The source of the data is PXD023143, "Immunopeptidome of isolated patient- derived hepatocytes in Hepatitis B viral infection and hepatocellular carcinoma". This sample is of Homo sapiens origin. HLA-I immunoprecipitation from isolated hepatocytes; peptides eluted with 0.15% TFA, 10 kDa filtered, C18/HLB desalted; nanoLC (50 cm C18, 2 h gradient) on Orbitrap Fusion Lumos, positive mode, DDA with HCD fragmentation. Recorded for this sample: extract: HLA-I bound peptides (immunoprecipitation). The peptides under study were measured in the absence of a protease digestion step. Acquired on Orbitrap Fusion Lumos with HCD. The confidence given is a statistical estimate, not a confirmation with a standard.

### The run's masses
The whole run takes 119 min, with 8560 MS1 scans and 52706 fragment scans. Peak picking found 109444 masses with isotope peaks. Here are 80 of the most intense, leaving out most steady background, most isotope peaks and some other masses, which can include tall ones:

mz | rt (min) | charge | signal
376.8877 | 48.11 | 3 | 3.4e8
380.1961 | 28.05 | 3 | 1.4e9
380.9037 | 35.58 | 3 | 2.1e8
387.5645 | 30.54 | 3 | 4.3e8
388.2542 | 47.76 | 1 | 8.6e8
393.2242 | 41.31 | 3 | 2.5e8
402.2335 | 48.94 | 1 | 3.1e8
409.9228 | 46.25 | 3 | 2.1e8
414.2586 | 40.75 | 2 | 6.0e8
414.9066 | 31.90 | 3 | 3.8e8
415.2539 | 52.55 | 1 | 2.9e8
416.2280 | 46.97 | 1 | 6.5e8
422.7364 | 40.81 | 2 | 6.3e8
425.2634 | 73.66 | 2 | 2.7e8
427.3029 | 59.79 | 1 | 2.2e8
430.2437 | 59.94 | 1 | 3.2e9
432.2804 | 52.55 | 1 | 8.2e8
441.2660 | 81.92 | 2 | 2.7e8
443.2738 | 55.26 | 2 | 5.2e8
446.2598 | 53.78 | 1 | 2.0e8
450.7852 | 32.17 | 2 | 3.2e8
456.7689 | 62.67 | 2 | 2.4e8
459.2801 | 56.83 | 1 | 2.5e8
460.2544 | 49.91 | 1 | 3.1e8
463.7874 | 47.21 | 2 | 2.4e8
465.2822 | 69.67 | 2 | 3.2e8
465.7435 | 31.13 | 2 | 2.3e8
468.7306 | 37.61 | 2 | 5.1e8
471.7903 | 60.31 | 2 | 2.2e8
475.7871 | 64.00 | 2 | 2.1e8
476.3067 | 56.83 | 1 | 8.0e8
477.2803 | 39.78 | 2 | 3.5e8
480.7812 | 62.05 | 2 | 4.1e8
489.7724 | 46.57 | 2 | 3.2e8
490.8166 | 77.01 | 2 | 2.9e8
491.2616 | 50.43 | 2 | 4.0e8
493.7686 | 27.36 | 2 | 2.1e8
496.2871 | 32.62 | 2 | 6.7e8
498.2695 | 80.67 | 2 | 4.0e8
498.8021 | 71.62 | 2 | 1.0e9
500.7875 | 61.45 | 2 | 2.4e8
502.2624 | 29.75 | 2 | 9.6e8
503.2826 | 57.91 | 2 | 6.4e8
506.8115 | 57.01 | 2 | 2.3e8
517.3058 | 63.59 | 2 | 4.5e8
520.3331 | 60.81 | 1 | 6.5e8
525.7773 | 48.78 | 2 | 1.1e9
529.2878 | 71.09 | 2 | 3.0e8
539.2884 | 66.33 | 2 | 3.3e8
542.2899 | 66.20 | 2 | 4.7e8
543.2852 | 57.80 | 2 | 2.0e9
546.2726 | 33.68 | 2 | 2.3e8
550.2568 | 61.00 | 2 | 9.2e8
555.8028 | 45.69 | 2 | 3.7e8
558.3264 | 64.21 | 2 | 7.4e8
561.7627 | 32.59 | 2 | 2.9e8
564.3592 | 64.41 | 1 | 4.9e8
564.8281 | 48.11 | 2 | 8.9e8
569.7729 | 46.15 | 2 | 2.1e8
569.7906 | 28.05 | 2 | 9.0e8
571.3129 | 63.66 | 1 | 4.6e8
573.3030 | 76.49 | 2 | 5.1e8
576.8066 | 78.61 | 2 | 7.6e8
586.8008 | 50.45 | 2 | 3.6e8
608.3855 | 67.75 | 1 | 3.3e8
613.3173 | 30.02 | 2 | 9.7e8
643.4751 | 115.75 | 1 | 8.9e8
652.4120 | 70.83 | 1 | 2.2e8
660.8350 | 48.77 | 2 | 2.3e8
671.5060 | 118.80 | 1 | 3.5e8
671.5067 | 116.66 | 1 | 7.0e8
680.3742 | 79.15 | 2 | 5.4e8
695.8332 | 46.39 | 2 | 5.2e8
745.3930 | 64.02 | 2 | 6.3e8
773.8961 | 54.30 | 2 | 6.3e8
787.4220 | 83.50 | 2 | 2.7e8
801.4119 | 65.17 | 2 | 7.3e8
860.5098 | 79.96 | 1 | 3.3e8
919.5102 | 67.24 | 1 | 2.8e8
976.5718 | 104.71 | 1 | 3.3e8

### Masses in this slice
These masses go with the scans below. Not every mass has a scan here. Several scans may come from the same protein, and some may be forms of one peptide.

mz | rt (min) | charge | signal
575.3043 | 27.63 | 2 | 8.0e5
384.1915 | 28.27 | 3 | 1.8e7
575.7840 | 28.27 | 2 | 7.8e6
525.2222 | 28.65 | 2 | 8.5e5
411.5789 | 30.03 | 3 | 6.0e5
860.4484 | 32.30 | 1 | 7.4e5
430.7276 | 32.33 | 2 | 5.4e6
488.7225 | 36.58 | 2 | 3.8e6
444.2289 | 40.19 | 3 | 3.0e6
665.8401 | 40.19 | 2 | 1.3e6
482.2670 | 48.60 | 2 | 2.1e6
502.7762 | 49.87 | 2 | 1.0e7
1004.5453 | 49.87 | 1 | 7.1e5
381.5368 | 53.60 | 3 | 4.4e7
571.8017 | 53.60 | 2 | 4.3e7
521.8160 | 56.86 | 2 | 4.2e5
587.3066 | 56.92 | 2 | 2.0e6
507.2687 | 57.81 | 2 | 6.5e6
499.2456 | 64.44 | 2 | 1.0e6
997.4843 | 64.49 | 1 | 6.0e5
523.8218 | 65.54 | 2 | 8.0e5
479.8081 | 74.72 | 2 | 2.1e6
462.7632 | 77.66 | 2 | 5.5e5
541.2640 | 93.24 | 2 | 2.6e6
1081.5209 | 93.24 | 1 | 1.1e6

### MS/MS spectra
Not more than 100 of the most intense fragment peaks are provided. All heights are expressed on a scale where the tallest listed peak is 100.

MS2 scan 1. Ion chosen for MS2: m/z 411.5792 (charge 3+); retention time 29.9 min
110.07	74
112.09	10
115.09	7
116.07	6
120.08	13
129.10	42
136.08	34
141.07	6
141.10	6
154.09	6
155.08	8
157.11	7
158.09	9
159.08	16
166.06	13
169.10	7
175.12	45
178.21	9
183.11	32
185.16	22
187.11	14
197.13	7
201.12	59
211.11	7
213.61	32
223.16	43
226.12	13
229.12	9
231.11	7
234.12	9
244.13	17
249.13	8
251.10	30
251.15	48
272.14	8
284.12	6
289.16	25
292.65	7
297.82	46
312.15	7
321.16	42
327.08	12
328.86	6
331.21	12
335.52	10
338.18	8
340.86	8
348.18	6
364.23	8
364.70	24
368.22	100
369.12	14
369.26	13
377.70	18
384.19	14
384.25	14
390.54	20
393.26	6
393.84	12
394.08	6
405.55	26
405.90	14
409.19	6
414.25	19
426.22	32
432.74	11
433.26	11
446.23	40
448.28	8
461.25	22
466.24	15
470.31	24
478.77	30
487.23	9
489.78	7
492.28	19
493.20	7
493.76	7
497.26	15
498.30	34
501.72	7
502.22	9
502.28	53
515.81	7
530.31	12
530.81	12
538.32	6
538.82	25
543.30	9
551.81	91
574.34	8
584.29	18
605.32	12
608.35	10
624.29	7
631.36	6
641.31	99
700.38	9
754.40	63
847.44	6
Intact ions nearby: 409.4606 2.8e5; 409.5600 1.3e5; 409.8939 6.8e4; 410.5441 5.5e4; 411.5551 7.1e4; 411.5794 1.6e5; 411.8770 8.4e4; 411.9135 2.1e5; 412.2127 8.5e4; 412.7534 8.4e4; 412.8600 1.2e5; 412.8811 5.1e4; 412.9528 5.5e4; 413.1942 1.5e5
Peak identities: 368.22 = y5++, 551.81 = y8-NH3++, 502.28 = y7-NH3++, 175.12 = y1, 321.16 = y2-NH3, 136.08 = imm(Y), 498.30 = b4, 470.31 = a4, 185.16 = a2, 466.24 = y3, 405.90 = parent-NH3+++, 384.25 = b6++, 369.26 = b3, 605.32 = y4-NH3, 432.74 = y6++, 112.09 = imm(R-NH3), 158.09 = y1-NH3, 338.18 = y2, 340.86 = y7+++, 448.28 = b7++, 157.11 = y1-H2O, 847.44 = y6-NH3
Top hit: LVREIRQYR
Posterior probability: 98%
Source protein: GTPase NRas (NRAS, P01111) (or a close relative)
Probably co-isolated: EVLHIGSAHNR (3+), giving 229.12 = b2, 289.16 = y2, 426.22 = y3, 497.26 = y4, 584.29 = y5, 641.31 = y6, 754.40 = y7

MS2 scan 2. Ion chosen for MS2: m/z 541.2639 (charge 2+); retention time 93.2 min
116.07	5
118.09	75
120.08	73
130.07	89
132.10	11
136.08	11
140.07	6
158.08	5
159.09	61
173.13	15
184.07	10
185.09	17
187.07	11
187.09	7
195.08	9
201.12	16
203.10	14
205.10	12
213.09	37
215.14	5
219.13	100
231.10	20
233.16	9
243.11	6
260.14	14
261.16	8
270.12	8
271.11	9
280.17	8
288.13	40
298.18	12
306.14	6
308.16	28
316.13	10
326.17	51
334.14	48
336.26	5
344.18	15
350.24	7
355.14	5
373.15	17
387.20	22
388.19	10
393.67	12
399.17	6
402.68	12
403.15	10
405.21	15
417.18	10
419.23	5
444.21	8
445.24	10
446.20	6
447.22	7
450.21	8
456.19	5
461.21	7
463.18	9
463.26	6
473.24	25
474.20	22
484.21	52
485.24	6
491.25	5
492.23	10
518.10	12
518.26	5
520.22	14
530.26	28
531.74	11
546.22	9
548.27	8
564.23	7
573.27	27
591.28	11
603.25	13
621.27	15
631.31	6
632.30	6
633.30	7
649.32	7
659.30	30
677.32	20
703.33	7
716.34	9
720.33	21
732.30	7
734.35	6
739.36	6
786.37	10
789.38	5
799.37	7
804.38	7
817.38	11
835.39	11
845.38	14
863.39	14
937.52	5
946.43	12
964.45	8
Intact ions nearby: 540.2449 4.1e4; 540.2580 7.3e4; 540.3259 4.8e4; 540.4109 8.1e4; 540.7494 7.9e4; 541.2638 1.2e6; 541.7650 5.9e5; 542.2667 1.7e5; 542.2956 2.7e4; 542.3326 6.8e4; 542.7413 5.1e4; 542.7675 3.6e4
Peak identities: 219.13 = y2, 118.09 = y1, 120.08 = imm(F), 159.09 = imm(W), 326.17 = b3-H2O, 334.14 = int(FGE), 288.13 = int(WT), 213.09 = b2-H2O, 659.30 = b6-H2O, 530.26 = b5-H2O, 573.27 = y5-H2O, 473.24 = b4-H2O, 387.20 = y3-H2O, 474.20 = int(GEWT), 720.33 = y6-H2O, 231.10 = b2, 677.32 = b6, 373.15 = int(GEW), 201.12 = y2-H2O, 405.21 = y3, 344.18 = b3, 260.14 = int(WT-CO), 845.38 = b7-H2O, 520.22 = int(FGEW), 203.10 = a2, 863.39 = b7, 205.10 = int(FG), 946.43 = b8-H2O, 591.28 = y5, 187.07 = int(GE), 835.39 = a7, 417.18 = int(EWT), 316.13 = int(EW), 233.16 = int(IF-CO), 964.45 = b8, 270.12 = int(WT-H2O), 261.16 = int(IF), 548.27 = b5, 447.22 = int(IFGE), 649.32 = a6, 463.26 = a4, 399.17 = int(EWT-H2O), 491.25 = b4, 215.14 = int(TI), 355.14 = int(GEW-H2O), 419.23 = int(TIFG)
Top hit: ETIFGEWTV
Posterior probability: 99%
Source protein: RING finger protein 145 (RNF145, Q96MT1)

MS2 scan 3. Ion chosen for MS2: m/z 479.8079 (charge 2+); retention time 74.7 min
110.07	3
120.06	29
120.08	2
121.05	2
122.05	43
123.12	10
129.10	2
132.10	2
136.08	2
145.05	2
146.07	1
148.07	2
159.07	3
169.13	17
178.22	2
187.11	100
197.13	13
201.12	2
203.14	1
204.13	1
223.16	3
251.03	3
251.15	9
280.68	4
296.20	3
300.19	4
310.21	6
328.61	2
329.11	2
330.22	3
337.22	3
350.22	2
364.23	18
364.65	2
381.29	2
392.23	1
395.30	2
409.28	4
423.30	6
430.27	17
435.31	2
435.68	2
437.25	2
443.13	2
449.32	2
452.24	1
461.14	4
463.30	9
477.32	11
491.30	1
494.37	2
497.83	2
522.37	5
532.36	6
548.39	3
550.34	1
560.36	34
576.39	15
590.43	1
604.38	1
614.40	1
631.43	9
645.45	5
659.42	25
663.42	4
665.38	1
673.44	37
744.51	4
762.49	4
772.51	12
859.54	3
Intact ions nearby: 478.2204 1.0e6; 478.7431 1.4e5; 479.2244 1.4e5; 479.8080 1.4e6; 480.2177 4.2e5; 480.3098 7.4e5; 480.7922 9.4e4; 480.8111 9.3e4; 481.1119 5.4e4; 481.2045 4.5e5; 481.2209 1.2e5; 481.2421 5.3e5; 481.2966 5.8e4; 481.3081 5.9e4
Peak identities: 187.11 = y2, 673.44 = int(PVLLHI), 560.36 = int(PVLLH), 659.42 = b6, 364.23 = int(LLH), 430.27 = y8++, 169.13 = a2, 197.13 = b2, 772.51 = b7, 477.32 = int(LLHI), 631.43 = a6, 463.30 = int(VLLH), 251.15 = int(LH), 310.21 = int(PVL), 423.30 = int(PVLL), 522.37 = b5, 409.28 = b4, 663.42 = y6, 762.49 = y7, 744.51 = a7, 300.19 = y3, 859.54 = y8, 223.16 = int(LH-CO), 296.20 = b3, 330.22 = b6++, 110.07 = imm(H), 437.25 = y4, 381.29 = a4, 494.37 = a5, 550.34 = y5
Top hit: VPVLLHIPA
Posterior probability: 99%
Source protein: Cytochrome P450 2D6 (CYP2D6, P10635)

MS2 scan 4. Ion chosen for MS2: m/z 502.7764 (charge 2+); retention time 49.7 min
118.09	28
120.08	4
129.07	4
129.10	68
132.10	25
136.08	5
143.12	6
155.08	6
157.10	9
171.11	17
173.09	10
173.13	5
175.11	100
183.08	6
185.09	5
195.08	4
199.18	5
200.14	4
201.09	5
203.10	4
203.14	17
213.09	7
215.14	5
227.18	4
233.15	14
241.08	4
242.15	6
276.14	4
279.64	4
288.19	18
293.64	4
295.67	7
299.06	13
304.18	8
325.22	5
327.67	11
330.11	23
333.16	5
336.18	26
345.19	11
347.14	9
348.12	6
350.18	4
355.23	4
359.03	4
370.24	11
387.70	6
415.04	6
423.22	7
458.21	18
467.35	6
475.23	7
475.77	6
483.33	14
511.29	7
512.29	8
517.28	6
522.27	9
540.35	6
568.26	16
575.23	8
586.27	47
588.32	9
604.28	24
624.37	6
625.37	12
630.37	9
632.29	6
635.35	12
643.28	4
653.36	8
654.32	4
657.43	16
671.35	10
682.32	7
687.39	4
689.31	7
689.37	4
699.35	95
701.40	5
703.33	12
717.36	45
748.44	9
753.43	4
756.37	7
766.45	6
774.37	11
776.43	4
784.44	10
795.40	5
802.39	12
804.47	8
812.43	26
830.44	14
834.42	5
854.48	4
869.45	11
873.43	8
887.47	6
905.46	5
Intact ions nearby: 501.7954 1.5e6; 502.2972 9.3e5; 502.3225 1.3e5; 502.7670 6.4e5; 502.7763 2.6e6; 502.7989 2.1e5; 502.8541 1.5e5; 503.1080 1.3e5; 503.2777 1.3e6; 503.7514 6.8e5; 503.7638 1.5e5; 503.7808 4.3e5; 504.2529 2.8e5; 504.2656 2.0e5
Peak identities: 175.11 = y2, 699.35 = b6-H2O, 586.27 = b5-H2O, 717.36 = b6, 118.09 = y1, 812.43 = b7-H2O, 604.28 = b5, 330.11 = b3-H2O, 288.19 = y3, 458.21 = b4-H2O, 171.11 = int(LG), 657.43 = y6, 830.44 = b7, 483.33 = int(KQIL), 869.45 = b8-H2O, 370.24 = int(KQI), 173.09 = a2, 157.10 = y2-H2O, 653.36 = b6-CH4SO, 804.47 = y7, 475.23 = int(AM(ox)KQ), 887.47 = b8, 242.15 = int(QI), 143.12 = int(LG-CO), 766.45 = b7-CH4SO, 348.12 = b3, 517.28 = int(M(ox)KQI), 183.08 = b2-H2O, 199.18 = int(IL-CO), 201.09 = b2, 293.64 = b5-H2O++, 276.14 = int(M(ox)K), 689.37 = a6, 350.18 = b6-H2O++, 227.18 = int(IL), 355.23 = int(QIL)
Top hit: EAM(ox)KQILGV
Posterior probability: 99%
Source protein: Caprin-1 (CAPRIN1, Q14444)

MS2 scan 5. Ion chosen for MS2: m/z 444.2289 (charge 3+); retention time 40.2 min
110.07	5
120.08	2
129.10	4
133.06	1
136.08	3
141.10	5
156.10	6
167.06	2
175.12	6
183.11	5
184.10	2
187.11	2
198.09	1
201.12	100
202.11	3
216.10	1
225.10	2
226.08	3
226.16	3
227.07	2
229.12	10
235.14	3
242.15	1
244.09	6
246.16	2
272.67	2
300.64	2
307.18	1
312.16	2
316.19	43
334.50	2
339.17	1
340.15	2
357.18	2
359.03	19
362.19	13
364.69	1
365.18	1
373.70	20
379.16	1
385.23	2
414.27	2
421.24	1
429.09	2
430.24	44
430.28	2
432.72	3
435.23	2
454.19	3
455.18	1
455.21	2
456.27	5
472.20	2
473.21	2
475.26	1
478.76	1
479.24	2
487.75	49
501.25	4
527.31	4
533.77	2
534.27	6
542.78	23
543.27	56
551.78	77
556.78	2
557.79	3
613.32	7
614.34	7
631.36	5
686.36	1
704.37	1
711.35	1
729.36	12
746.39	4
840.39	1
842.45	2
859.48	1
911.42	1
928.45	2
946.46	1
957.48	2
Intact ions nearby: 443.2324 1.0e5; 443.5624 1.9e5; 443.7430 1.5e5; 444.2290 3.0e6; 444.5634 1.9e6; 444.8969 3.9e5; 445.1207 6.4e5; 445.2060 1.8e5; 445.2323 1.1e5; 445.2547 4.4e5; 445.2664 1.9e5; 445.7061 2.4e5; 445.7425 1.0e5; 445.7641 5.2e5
Peak identities: 201.12 = a2, 551.78 = y10++, 487.75 = y9++, 430.24 = y8++, 316.19 = y6++, 542.78 = y10-H2O++, 373.70 = y7++, 729.36 = y7-NH3, 229.12 = b2, 614.34 = y6-NH3, 175.12 = y1, 244.09 = int(QD), 456.27 = y4-NH3, 631.36 = y6, 527.31 = y5-NH3, 746.39 = y7, 454.19 = b4-H2O, 842.45 = y8-NH3, 357.18 = b3, 246.16 = y2, 272.67 = y5++, 479.24 = y9-NH3++, 340.15 = b3-NH3, 957.48 = y9-NH3, 472.20 = b4, 385.23 = y3-NH3, 365.18 = y7-NH3++, 242.15 = int(IQ), 339.17 = b3-H2O, 307.18 = y6-H2O++, 421.24 = y8-H2O++, 364.69 = y7-H2O++, 455.18 = b4-NH3, 216.10 = int(QD-CO), 859.48 = y8
Top hit: DIQDIDSAARAR
Posterior probability: 99%
Source protein: Cadherin-related family member 2 (CDHR2, Q9BYE9)

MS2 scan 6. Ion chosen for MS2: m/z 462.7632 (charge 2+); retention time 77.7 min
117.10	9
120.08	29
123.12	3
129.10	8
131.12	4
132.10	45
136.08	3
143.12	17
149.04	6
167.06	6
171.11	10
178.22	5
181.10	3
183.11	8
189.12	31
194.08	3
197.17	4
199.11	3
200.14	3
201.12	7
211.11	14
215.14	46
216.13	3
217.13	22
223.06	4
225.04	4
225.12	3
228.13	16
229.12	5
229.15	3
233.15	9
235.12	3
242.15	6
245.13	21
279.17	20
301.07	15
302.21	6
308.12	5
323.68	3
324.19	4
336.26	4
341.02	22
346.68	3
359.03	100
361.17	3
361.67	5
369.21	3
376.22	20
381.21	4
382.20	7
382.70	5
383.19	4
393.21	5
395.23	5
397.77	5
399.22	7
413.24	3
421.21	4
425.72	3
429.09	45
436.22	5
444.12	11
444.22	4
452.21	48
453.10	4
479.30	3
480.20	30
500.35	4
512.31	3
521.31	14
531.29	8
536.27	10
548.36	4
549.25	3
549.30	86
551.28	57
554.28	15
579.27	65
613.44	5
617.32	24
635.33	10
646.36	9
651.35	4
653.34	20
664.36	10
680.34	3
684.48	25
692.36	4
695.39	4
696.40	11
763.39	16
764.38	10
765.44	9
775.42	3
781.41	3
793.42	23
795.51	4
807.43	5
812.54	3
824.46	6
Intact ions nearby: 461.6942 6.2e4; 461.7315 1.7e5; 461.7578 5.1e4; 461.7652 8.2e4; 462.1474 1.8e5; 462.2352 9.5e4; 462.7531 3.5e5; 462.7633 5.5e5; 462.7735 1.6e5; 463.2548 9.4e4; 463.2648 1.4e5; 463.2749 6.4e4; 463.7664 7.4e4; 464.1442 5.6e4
Peak identities: 549.30 = b5, 132.10 = y1, 120.08 = imm(F), 793.42 = b7, 376.22 = y3, 279.17 = y2, 521.31 = a5, 646.36 = b6, 531.29 = b5-H2O, 436.22 = b4, 308.12 = int(SYG), 421.21 = int(SYGI), 136.08 = imm(Y), 199.11 = b2-NH3, 323.68 = b6++, 775.42 = b7-H2O, 216.13 = b2
Top hit: KSYGIPFI
Posterior probability: 99%
Source protein: GTPase NRas (NRAS, P01111)

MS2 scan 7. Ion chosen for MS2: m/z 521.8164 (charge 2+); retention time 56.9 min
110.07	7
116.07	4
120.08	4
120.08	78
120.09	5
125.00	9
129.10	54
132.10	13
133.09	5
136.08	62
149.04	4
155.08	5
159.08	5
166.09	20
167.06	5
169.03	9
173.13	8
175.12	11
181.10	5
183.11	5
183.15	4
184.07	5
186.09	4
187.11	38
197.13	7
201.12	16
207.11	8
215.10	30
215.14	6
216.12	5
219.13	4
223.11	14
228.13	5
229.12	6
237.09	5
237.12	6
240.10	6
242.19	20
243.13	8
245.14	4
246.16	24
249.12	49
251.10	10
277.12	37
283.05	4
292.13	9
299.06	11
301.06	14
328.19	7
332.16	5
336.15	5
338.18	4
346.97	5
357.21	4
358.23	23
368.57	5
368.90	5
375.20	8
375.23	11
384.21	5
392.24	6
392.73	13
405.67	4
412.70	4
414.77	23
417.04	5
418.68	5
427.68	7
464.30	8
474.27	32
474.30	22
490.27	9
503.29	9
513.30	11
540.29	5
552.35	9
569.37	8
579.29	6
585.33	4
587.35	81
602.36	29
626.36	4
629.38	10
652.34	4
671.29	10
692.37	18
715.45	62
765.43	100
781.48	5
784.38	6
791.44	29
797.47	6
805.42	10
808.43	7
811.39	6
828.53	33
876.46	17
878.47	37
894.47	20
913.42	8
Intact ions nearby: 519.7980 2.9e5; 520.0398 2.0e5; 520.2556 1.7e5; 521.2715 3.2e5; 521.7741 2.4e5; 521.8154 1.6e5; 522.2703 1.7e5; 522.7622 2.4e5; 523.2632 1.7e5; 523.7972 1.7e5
Peak identities: 587.35 = y5, 715.45 = y6, 187.11 = a2, 828.53 = y7, 474.27 = y4, 215.10 = b2, 246.16 = y2, 358.23 = y6++, 414.77 = y7++, 513.30 = parent-NH3++, 175.12 = y1, 464.30 = y8++, 375.20 = y3, 569.37 = b5, 328.19 = b3, 797.47 = b7
Top hit: DVLKLVEAR
Posterior probability: 99%
Source protein: Importin subunit beta-1 (KPNB1, Q14974)

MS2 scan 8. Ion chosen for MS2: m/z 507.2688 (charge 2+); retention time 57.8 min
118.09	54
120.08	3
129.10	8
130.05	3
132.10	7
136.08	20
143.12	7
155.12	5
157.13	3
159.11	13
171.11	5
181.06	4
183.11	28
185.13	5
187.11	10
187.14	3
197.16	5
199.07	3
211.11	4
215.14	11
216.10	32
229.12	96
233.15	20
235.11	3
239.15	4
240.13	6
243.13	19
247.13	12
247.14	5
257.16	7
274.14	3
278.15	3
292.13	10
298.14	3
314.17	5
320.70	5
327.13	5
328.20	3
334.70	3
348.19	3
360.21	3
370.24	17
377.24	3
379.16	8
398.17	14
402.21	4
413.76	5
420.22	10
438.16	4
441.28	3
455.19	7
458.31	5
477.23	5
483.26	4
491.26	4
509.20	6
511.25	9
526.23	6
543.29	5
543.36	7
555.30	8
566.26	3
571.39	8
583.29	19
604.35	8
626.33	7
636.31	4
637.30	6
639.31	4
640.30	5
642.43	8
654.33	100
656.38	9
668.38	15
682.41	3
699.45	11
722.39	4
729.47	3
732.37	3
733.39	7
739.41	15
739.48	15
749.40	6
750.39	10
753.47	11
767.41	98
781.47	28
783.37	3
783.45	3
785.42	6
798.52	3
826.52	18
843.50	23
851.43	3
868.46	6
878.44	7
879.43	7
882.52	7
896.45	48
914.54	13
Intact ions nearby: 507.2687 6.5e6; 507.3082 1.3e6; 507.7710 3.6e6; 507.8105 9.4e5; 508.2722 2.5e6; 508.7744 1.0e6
Peak identities: 654.33 = b5, 767.41 = b6, 229.12 = y2-H2O, 118.09 = y1, 896.45 = b7, 136.08 = imm(Y), 583.29 = b4, 243.13 = int(LE), 739.41 = a6, 398.17 = int(YYA), 247.13 = y2, 215.14 = int(LE-CO), 420.22 = b3, 292.13 = int(QY), 750.39 = b6-NH3, 511.25 = int(YYAL), 878.44 = b7-H2O, 455.19 = int(QYY), 879.43 = b7-NH3, 257.16 = b2, 626.33 = a5, 637.30 = b5-NH3, 240.13 = b2-NH3, 526.23 = int(QYYA), 868.46 = a7, 749.40 = b6-H2O, 185.13 = int(AL), 477.23 = int(YALE), 327.13 = int(YY), 314.17 = int(ALE), 402.21 = b3-H2O, 239.15 = b2-H2O, 636.31 = b5-H2O, 235.11 = int(YA), 360.21 = y3, 157.13 = int(AL-CO), 348.19 = int(YAL), 566.26 = b4-NH3
Top hit: KQYYALEV
Posterior probability: 99%
Source protein: COP9 signalosome complex subunit 5 (COPS5, Q92905)
Probably co-isolated: DTVQLVIAR (2+), giving 458.31 = y4, 571.39 = y5, 699.45 = y6, 798.52 = y7

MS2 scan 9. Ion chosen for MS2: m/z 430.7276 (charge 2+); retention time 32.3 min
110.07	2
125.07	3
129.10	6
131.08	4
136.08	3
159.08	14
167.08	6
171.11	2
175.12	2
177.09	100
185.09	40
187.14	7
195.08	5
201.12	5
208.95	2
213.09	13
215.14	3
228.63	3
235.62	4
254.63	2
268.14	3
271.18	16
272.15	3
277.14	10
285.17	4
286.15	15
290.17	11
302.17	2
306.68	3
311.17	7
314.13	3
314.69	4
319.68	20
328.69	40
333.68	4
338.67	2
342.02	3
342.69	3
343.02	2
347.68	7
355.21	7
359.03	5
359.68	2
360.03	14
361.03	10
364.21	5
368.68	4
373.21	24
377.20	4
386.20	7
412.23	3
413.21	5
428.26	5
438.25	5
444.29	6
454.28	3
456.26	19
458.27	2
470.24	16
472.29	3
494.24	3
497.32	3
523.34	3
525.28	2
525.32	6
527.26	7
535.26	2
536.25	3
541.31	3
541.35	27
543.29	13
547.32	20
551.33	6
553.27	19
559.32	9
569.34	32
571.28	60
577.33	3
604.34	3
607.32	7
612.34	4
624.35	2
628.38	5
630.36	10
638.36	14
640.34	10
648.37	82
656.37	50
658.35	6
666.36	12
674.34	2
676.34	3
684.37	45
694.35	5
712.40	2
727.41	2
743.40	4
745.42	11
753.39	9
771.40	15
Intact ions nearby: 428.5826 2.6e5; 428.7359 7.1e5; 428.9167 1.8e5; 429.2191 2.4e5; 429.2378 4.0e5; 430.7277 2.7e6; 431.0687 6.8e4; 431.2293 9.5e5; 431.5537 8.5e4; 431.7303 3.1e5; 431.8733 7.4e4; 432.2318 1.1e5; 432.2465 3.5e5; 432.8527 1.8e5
Peak identities: 177.09 = y2, 648.37 = y6, 571.28 = b5, 656.37 = a6, 684.37 = b6, 185.09 = a2, 569.34 = int(PTRTI), 373.21 = y7++, 547.32 = y5, 553.27 = b5-H2O, 456.26 = int(PTRT), 470.24 = b4, 771.40 = b7, 286.15 = b5++, 159.08 = y2-H2O, 213.09 = b2, 543.29 = a5, 666.36 = b6-H2O, 745.42 = y7, 277.14 = b5-H2O++, 630.36 = y6-H2O, 753.39 = b7-H2O, 355.21 = int(PTR), 386.20 = b7++, 187.14 = int(TI-CO), 195.08 = b2-H2O, 201.12 = int(IS), 364.21 = y7-H2O++, 333.68 = b6-H2O++, 377.20 = b7-H2O++, 235.62 = b4++, 743.40 = a7, 342.69 = b6++, 314.13 = b3, 215.14 = int(TI), 472.29 = int(TRTI), 727.41 = y7-H2O, 458.27 = int(RTIS)
Top hit: DPTRTISA
Posterior probability: 99%
Source protein: COP9 signalosome complex subunit 5 (COPS5, Q92905)

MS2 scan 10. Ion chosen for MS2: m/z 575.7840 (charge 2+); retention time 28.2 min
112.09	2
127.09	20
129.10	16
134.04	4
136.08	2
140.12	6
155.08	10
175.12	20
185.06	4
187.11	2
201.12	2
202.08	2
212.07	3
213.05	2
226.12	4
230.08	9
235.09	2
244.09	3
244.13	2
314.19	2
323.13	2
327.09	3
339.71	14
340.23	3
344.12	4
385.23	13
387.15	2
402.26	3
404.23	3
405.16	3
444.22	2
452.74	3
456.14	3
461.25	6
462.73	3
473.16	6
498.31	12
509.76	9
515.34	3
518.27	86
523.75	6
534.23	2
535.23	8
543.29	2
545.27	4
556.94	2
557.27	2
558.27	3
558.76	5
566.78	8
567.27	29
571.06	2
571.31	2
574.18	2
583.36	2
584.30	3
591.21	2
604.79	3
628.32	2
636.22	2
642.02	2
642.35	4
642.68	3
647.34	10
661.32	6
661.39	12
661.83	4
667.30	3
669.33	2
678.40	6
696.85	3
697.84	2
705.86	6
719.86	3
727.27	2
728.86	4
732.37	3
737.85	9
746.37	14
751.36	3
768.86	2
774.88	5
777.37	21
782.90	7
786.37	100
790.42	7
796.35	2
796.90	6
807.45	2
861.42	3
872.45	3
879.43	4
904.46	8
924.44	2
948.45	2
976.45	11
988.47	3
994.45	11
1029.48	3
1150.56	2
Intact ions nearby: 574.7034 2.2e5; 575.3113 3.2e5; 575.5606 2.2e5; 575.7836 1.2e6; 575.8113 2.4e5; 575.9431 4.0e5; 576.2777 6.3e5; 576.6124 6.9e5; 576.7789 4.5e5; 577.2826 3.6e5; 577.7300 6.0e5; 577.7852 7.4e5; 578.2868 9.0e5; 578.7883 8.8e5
Peak identities: 518.27 = y8++, 567.27 = parent-NH3++, 175.12 = y1, 339.71 = y5++, 385.23 = y3-NH3, 498.31 = y4-NH3, 976.45 = b8, 230.08 = b2, 509.76 = y8-NH3++, 566.78 = parent-H2O++, 904.46 = y7-NH3, 790.42 = y6-NH3, 473.16 = b4, 461.25 = y7++, 678.40 = y5, 344.12 = b3, 452.74 = y7-NH3++, 515.34 = y4, 244.09 = int(NE), 456.14 = b4-NH3, 327.09 = b3-NH3, 212.07 = b2-H2O, 402.26 = y3, 404.23 = y6++, 112.09 = imm(R-NH3), 636.22 = b5, 314.19 = y2-NH3, 948.45 = a8, 213.05 = b2-NH3, 1150.56 = parent, 136.08 = imm(Y), 807.45 = y6, 202.08 = a2
Top hit: DNNEYIARR
Posterior probability: 99%
Source protein: RING finger protein 145 (RNF145, Q96MT1)

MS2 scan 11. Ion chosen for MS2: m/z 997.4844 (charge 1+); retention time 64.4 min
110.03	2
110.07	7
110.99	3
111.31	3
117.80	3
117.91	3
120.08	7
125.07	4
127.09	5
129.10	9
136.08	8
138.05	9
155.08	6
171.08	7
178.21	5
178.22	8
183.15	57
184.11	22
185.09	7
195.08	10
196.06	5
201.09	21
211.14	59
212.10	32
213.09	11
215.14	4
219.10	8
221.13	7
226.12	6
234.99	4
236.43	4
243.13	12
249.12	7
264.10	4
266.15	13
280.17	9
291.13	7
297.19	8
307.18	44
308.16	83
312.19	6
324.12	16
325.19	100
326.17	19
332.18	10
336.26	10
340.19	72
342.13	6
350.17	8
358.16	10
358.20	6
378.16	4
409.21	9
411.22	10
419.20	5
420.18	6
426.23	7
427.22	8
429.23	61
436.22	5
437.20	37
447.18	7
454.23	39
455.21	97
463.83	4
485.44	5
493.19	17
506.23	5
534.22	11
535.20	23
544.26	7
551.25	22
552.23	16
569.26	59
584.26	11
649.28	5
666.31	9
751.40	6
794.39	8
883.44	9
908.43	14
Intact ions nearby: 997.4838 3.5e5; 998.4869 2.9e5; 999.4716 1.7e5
Peak identities: 325.19 = b3, 455.21 = int(PIED), 340.19 = int(PIE), 429.23 = y4, 569.26 = b5, 454.23 = b4, 437.20 = b4-NH3, 212.10 = b2, 551.25 = b5-H2O, 184.11 = a2, 201.09 = y2-H2O, 326.17 = int(DPL), 324.12 = int(EDP-H2O), 552.23 = b5-NH3, 908.43 = b8, 411.22 = y4-H2O, 332.18 = y3, 358.16 = int(IED), 666.31 = b6, 883.44 = y8, 297.19 = a3, 219.10 = y2, 544.26 = y5, 426.23 = a4, 342.13 = int(EDP), 649.28 = b6-NH3, 436.22 = b4-H2O
Top hit: NPIEDPLEA
Posterior probability: 99%
Source protein: Bromodomain-containing protein 8 (BRD8, Q9H0E9)

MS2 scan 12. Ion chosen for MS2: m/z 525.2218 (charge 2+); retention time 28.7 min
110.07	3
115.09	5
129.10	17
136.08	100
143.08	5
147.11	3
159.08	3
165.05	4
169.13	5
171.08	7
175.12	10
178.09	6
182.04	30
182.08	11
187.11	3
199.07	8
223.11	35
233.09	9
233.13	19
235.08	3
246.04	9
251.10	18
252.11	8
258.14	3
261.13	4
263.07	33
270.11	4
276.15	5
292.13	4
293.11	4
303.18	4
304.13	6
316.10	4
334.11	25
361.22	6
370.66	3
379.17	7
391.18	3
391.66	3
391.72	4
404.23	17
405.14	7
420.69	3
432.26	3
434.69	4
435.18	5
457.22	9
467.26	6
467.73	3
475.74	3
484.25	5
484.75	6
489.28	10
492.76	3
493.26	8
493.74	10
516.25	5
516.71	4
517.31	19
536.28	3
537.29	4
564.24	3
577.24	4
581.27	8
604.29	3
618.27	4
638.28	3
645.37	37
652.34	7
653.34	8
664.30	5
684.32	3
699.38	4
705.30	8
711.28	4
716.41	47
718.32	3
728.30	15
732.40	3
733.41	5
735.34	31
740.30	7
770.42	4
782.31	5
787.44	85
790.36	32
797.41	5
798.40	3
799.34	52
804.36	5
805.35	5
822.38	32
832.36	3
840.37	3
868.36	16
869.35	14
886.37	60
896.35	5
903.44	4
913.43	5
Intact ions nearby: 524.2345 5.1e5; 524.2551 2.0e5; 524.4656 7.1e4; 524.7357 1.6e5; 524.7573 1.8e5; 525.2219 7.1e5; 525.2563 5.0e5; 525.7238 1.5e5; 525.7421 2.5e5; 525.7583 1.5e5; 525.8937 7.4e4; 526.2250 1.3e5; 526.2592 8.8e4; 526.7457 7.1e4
Peak identities: 136.08 = imm(Y), 886.37 = y7, 799.34 = y6, 223.11 = a2, 822.38 = y7-CH4SO, 735.34 = y6-CH4SO, 251.10 = b2, 868.36 = b7, 728.30 = y5, 869.35 = y7-NH3, 182.08 = y1, 233.09 = b2-H2O, 581.27 = y4, 740.30 = b6, 304.13 = b3-H2O, 664.30 = y5-CH4SO, 435.18 = y7-NH3++, 782.31 = y6-NH3, 516.71 = parent-NH3++, 711.28 = y5-NH3, 293.11 = y2-NH3, 434.69 = b7++, 292.13 = y2-H2O, 840.37 = a7, 391.66 = y6-NH3++, 564.24 = y4-NH3, 370.66 = b6++
Top hit: YSAM(ox)RDQY
Posterior probability: 99%
Source protein: GTPase NRas (NRAS, P01111) (or a close relative)

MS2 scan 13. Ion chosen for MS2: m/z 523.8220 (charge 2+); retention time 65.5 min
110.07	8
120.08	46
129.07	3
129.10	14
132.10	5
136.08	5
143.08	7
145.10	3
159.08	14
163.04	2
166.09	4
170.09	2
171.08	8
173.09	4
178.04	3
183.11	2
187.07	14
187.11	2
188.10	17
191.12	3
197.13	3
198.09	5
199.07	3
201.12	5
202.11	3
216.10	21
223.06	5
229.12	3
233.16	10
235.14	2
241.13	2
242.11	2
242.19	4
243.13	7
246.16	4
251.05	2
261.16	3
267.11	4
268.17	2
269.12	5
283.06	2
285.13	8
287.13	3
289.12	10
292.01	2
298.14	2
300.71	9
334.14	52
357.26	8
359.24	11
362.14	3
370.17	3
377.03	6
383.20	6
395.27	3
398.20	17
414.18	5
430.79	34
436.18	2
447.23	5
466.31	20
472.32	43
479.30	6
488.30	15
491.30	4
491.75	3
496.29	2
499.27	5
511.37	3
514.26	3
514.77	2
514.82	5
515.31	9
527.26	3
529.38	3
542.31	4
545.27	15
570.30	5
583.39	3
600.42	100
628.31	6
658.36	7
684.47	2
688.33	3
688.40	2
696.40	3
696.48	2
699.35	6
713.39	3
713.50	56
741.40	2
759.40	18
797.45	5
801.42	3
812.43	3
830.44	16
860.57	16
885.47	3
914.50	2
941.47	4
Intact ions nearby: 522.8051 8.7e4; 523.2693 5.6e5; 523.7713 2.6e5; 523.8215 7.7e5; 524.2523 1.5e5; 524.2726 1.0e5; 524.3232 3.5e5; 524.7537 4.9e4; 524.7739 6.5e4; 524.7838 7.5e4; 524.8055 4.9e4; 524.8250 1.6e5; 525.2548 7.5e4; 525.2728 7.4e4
Peak identities: 600.42 = y5, 713.50 = y6, 334.14 = b3, 120.08 = imm(F), 472.32 = y4, 430.79 = y7++, 466.31 = y8++, 860.57 = y7, 159.08 = a2, 187.07 = b2, 359.24 = y3, 233.16 = int(FI-CO), 515.31 = parent-NH3++, 300.71 = y5++, 357.26 = y6++, 479.30 = b8++, 447.23 = b4, 514.82 = parent-H2O++, 246.16 = y2, 242.19 = int(IK), 511.37 = int(KILR), 583.39 = y5-NH3, 261.16 = int(FI), 688.40 = b6, 696.48 = y6-NH3
Top hit: DAFIKILRA
Posterior probability: 99%
Source protein: Solute carrier family 25 member 44 (SLC25A44, Q96H78)
Probably co-isolated: NTATIFHEL (2+), giving 132.10 = y1, 216.10 = b2, 287.13 = b3, 398.20 = y3, 545.27 = y4, 658.36 = y5, 759.40 = y6, 830.44 = y7

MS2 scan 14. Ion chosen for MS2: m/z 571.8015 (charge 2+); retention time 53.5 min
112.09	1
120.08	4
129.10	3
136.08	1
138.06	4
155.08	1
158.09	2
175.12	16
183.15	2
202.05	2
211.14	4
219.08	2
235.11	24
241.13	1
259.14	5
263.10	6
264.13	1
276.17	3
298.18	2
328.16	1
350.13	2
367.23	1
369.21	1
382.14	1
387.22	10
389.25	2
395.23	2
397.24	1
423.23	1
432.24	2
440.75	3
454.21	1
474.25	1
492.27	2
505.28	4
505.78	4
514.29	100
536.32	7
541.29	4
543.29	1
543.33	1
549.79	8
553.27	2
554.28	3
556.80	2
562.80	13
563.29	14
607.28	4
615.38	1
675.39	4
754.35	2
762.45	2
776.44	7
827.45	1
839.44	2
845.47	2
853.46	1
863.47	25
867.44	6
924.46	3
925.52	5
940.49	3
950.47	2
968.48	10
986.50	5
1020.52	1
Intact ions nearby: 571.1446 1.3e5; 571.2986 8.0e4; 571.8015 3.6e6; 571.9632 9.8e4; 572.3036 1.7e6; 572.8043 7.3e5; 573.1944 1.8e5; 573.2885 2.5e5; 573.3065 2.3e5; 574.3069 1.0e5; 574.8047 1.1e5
Peak identities: 514.29 = y8++, 863.47 = y7-NH3, 235.11 = a2, 175.12 = y1, 563.29 = parent-NH3++, 562.80 = parent-H2O++, 968.48 = b8, 776.44 = y6-NH3, 536.32 = y4, 867.44 = b7, 263.10 = b2, 259.14 = y2-NH3, 505.78 = y8-NH3++, 675.39 = y5-NH3, 120.08 = imm(F), 505.28 = y8-H2O++, 607.28 = b5, 440.75 = y7++, 276.17 = y2, 940.49 = a8, 950.47 = b8-H2O, 839.44 = a7, 754.35 = b6, 389.25 = y3, 158.09 = y1-NH3, 350.13 = b3, 432.24 = y7-NH3++, 397.24 = y6++, 112.09 = imm(R-NH3)
Top hit: DFSTRFITR
Posterior probability: 99%
Source protein: WD repeat-containing protein 18 (WDR18, Q9BV38)

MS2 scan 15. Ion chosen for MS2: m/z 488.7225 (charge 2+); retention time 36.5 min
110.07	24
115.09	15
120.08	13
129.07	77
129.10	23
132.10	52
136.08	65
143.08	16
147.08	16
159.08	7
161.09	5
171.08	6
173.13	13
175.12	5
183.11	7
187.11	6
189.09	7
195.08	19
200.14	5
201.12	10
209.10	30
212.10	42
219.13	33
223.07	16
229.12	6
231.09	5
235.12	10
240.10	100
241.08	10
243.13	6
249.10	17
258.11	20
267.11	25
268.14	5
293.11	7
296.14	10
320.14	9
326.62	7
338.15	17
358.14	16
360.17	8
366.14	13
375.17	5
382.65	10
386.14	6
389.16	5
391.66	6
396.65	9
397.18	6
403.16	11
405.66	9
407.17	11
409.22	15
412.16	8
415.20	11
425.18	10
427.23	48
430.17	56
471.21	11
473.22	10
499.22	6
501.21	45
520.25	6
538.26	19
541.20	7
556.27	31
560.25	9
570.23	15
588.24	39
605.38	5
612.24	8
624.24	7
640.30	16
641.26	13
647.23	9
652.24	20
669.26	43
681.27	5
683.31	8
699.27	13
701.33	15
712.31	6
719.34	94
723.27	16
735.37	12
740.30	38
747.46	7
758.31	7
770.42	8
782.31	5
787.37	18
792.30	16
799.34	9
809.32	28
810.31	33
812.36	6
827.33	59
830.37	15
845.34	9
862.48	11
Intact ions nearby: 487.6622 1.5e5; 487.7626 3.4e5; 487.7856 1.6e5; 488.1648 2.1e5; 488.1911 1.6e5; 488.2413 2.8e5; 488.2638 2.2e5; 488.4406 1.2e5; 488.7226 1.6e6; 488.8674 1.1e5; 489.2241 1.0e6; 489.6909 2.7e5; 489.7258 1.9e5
Peak identities: 240.10 = b2-H2O, 719.34 = y6, 136.08 = imm(Y), 827.33 = b7-H2O, 430.17 = int(YEH), 132.10 = y1, 427.23 = y4, 501.21 = int(YEHA), 669.26 = b5-H2O, 740.30 = b6-H2O, 219.13 = y2, 556.27 = y5, 209.10 = int(HA), 267.11 = int(EH), 110.07 = imm(H), 258.11 = b2, 538.26 = y5-H2O, 338.15 = int(EHA), 249.10 = int(EH-H2O), 830.37 = y7-NH3, 701.33 = y6-H2O, 409.22 = y4-H2O, 415.20 = y7-H2O++, 403.16 = b3-H2O, 296.14 = int(HAS), 241.08 = b2-NH3, 425.18 = int(EHAS), 201.12 = y2-H2O, 320.14 = int(EHA-H2O), 845.34 = b7, 360.17 = y6++, 412.16 = int(YEH-H2O), 159.08 = int(AS), 293.11 = int(YE), 758.31 = b6
Top hit: EQYEHASI
Posterior probability: 99%
Source protein: Caprin-1 (CAPRIN1, Q14444)

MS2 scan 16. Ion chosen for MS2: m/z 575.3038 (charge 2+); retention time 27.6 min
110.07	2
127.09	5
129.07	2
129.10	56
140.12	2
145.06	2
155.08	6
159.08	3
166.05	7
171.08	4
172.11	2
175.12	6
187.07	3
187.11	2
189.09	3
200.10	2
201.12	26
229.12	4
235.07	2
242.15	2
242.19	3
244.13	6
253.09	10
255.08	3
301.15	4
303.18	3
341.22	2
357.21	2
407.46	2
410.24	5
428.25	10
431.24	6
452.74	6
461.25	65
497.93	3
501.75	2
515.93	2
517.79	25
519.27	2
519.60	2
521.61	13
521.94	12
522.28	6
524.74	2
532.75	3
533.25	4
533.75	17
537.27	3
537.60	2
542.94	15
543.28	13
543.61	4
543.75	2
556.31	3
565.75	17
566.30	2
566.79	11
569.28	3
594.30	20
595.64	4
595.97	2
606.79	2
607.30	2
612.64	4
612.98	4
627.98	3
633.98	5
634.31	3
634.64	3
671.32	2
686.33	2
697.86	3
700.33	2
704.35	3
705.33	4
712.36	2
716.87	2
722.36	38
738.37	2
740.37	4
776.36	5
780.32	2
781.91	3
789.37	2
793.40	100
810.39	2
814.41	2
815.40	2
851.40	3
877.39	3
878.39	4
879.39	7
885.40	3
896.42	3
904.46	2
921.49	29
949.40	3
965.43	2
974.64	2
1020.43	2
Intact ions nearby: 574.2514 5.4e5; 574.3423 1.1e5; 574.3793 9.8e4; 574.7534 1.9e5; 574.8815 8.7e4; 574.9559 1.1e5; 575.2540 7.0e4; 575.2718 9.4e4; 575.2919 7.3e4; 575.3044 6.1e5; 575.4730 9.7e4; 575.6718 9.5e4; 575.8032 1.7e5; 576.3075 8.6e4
Peak identities: 793.40 = y6, 461.25 = y7++, 722.36 = y5, 921.49 = y7, 201.12 = a2, 517.79 = y8++, 594.30 = y4, 566.79 = parent-NH3++, 428.25 = b4, 175.12 = y1, 431.24 = y3, 452.74 = y7-NH3++, 776.36 = y6-NH3, 410.24 = b4-H2O, 705.33 = y5-NH3, 229.12 = b2, 303.18 = y2, 556.31 = b5, 242.19 = int(IK), 200.10 = int(AQ), 566.30 = parent-H2O++, 904.46 = y7-NH3, 172.11 = int(AQ-CO), 357.21 = b3
Top hit: DIKAQYQQR
Posterior probability: 99%
Source protein: Importin subunit beta-1 (KPNB1, Q14974)

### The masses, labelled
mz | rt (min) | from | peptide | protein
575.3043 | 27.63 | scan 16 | DIKAQYQQR | KPNB1
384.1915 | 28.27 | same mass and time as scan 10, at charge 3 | DNNEYIARR | RNF145
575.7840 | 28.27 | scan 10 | DNNEYIARR | RNF145
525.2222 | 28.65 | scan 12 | YSAM(ox)RDQY | NRAS (or a close relative)
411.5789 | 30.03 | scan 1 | LVREIRQYR | NRAS (or a close relative)
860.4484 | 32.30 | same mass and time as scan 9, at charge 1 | DPTRTISA | COPS5
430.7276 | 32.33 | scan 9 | DPTRTISA | COPS5
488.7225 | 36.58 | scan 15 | EQYEHASI | CAPRIN1
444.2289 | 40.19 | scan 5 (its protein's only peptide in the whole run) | DIQDIDSAARAR | CDHR2 (rests on one peptide)
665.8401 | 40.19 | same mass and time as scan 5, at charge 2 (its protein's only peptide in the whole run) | DIQDIDSAARAR | CDHR2 (rests on one peptide)
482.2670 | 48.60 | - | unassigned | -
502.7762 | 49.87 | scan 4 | EAM(ox)KQILGV | CAPRIN1
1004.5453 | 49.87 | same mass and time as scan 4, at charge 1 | EAM(ox)KQILGV | CAPRIN1
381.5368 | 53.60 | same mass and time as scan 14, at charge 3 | DFSTRFITR | WDR18
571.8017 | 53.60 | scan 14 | DFSTRFITR | WDR18
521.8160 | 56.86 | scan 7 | DVLKLVEAR | KPNB1
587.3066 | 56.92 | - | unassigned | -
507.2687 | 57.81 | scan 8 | KQYYALEV | COPS5
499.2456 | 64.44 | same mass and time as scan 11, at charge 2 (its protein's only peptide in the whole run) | NPIEDPLEA | BRD8 (rests on one peptide)
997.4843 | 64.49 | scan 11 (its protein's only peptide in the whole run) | NPIEDPLEA | BRD8 (rests on one peptide)
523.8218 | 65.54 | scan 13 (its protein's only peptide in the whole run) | DAFIKILRA | SLC25A44 (rests on one peptide)
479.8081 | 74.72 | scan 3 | VPVLLHIPA | CYP2D6
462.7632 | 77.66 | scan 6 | KSYGIPFI | NRAS
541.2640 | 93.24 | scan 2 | ETIFGEWTV | RNF145
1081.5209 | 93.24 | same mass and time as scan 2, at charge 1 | ETIFGEWTV | RNF145

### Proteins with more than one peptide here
- Scans 1, 6 and 12: 3 peptides of GTPase NRas (NRAS, P01111). These scans cover residues 64-71, 135-142 and 159-167 of its 189 residues. 2 of the peptides could also come from a close relative.
- Scans 2 and 10: 2 peptides of RING finger protein 145 (RNF145, Q96MT1). These scans cover residues 476-484 and 628-636 of its 663 residues.
- Scans 4 and 15: 2 peptides of Caprin-1 (CAPRIN1, Q14444). These scans cover residues 52-60 and 205-212 of its 709 residues.
- Scans 7 and 16: 2 peptides of Importin subunit beta-1 (KPNB1, Q14974). These scans cover residues 71-79 and 832-840 of its 876 residues.
- Scans 8 and 9: 2 peptides of COP9 signalosome complex subunit 5 (COPS5, Q92905). These scans cover residues 171-178 and 219-226 of its 334 residues.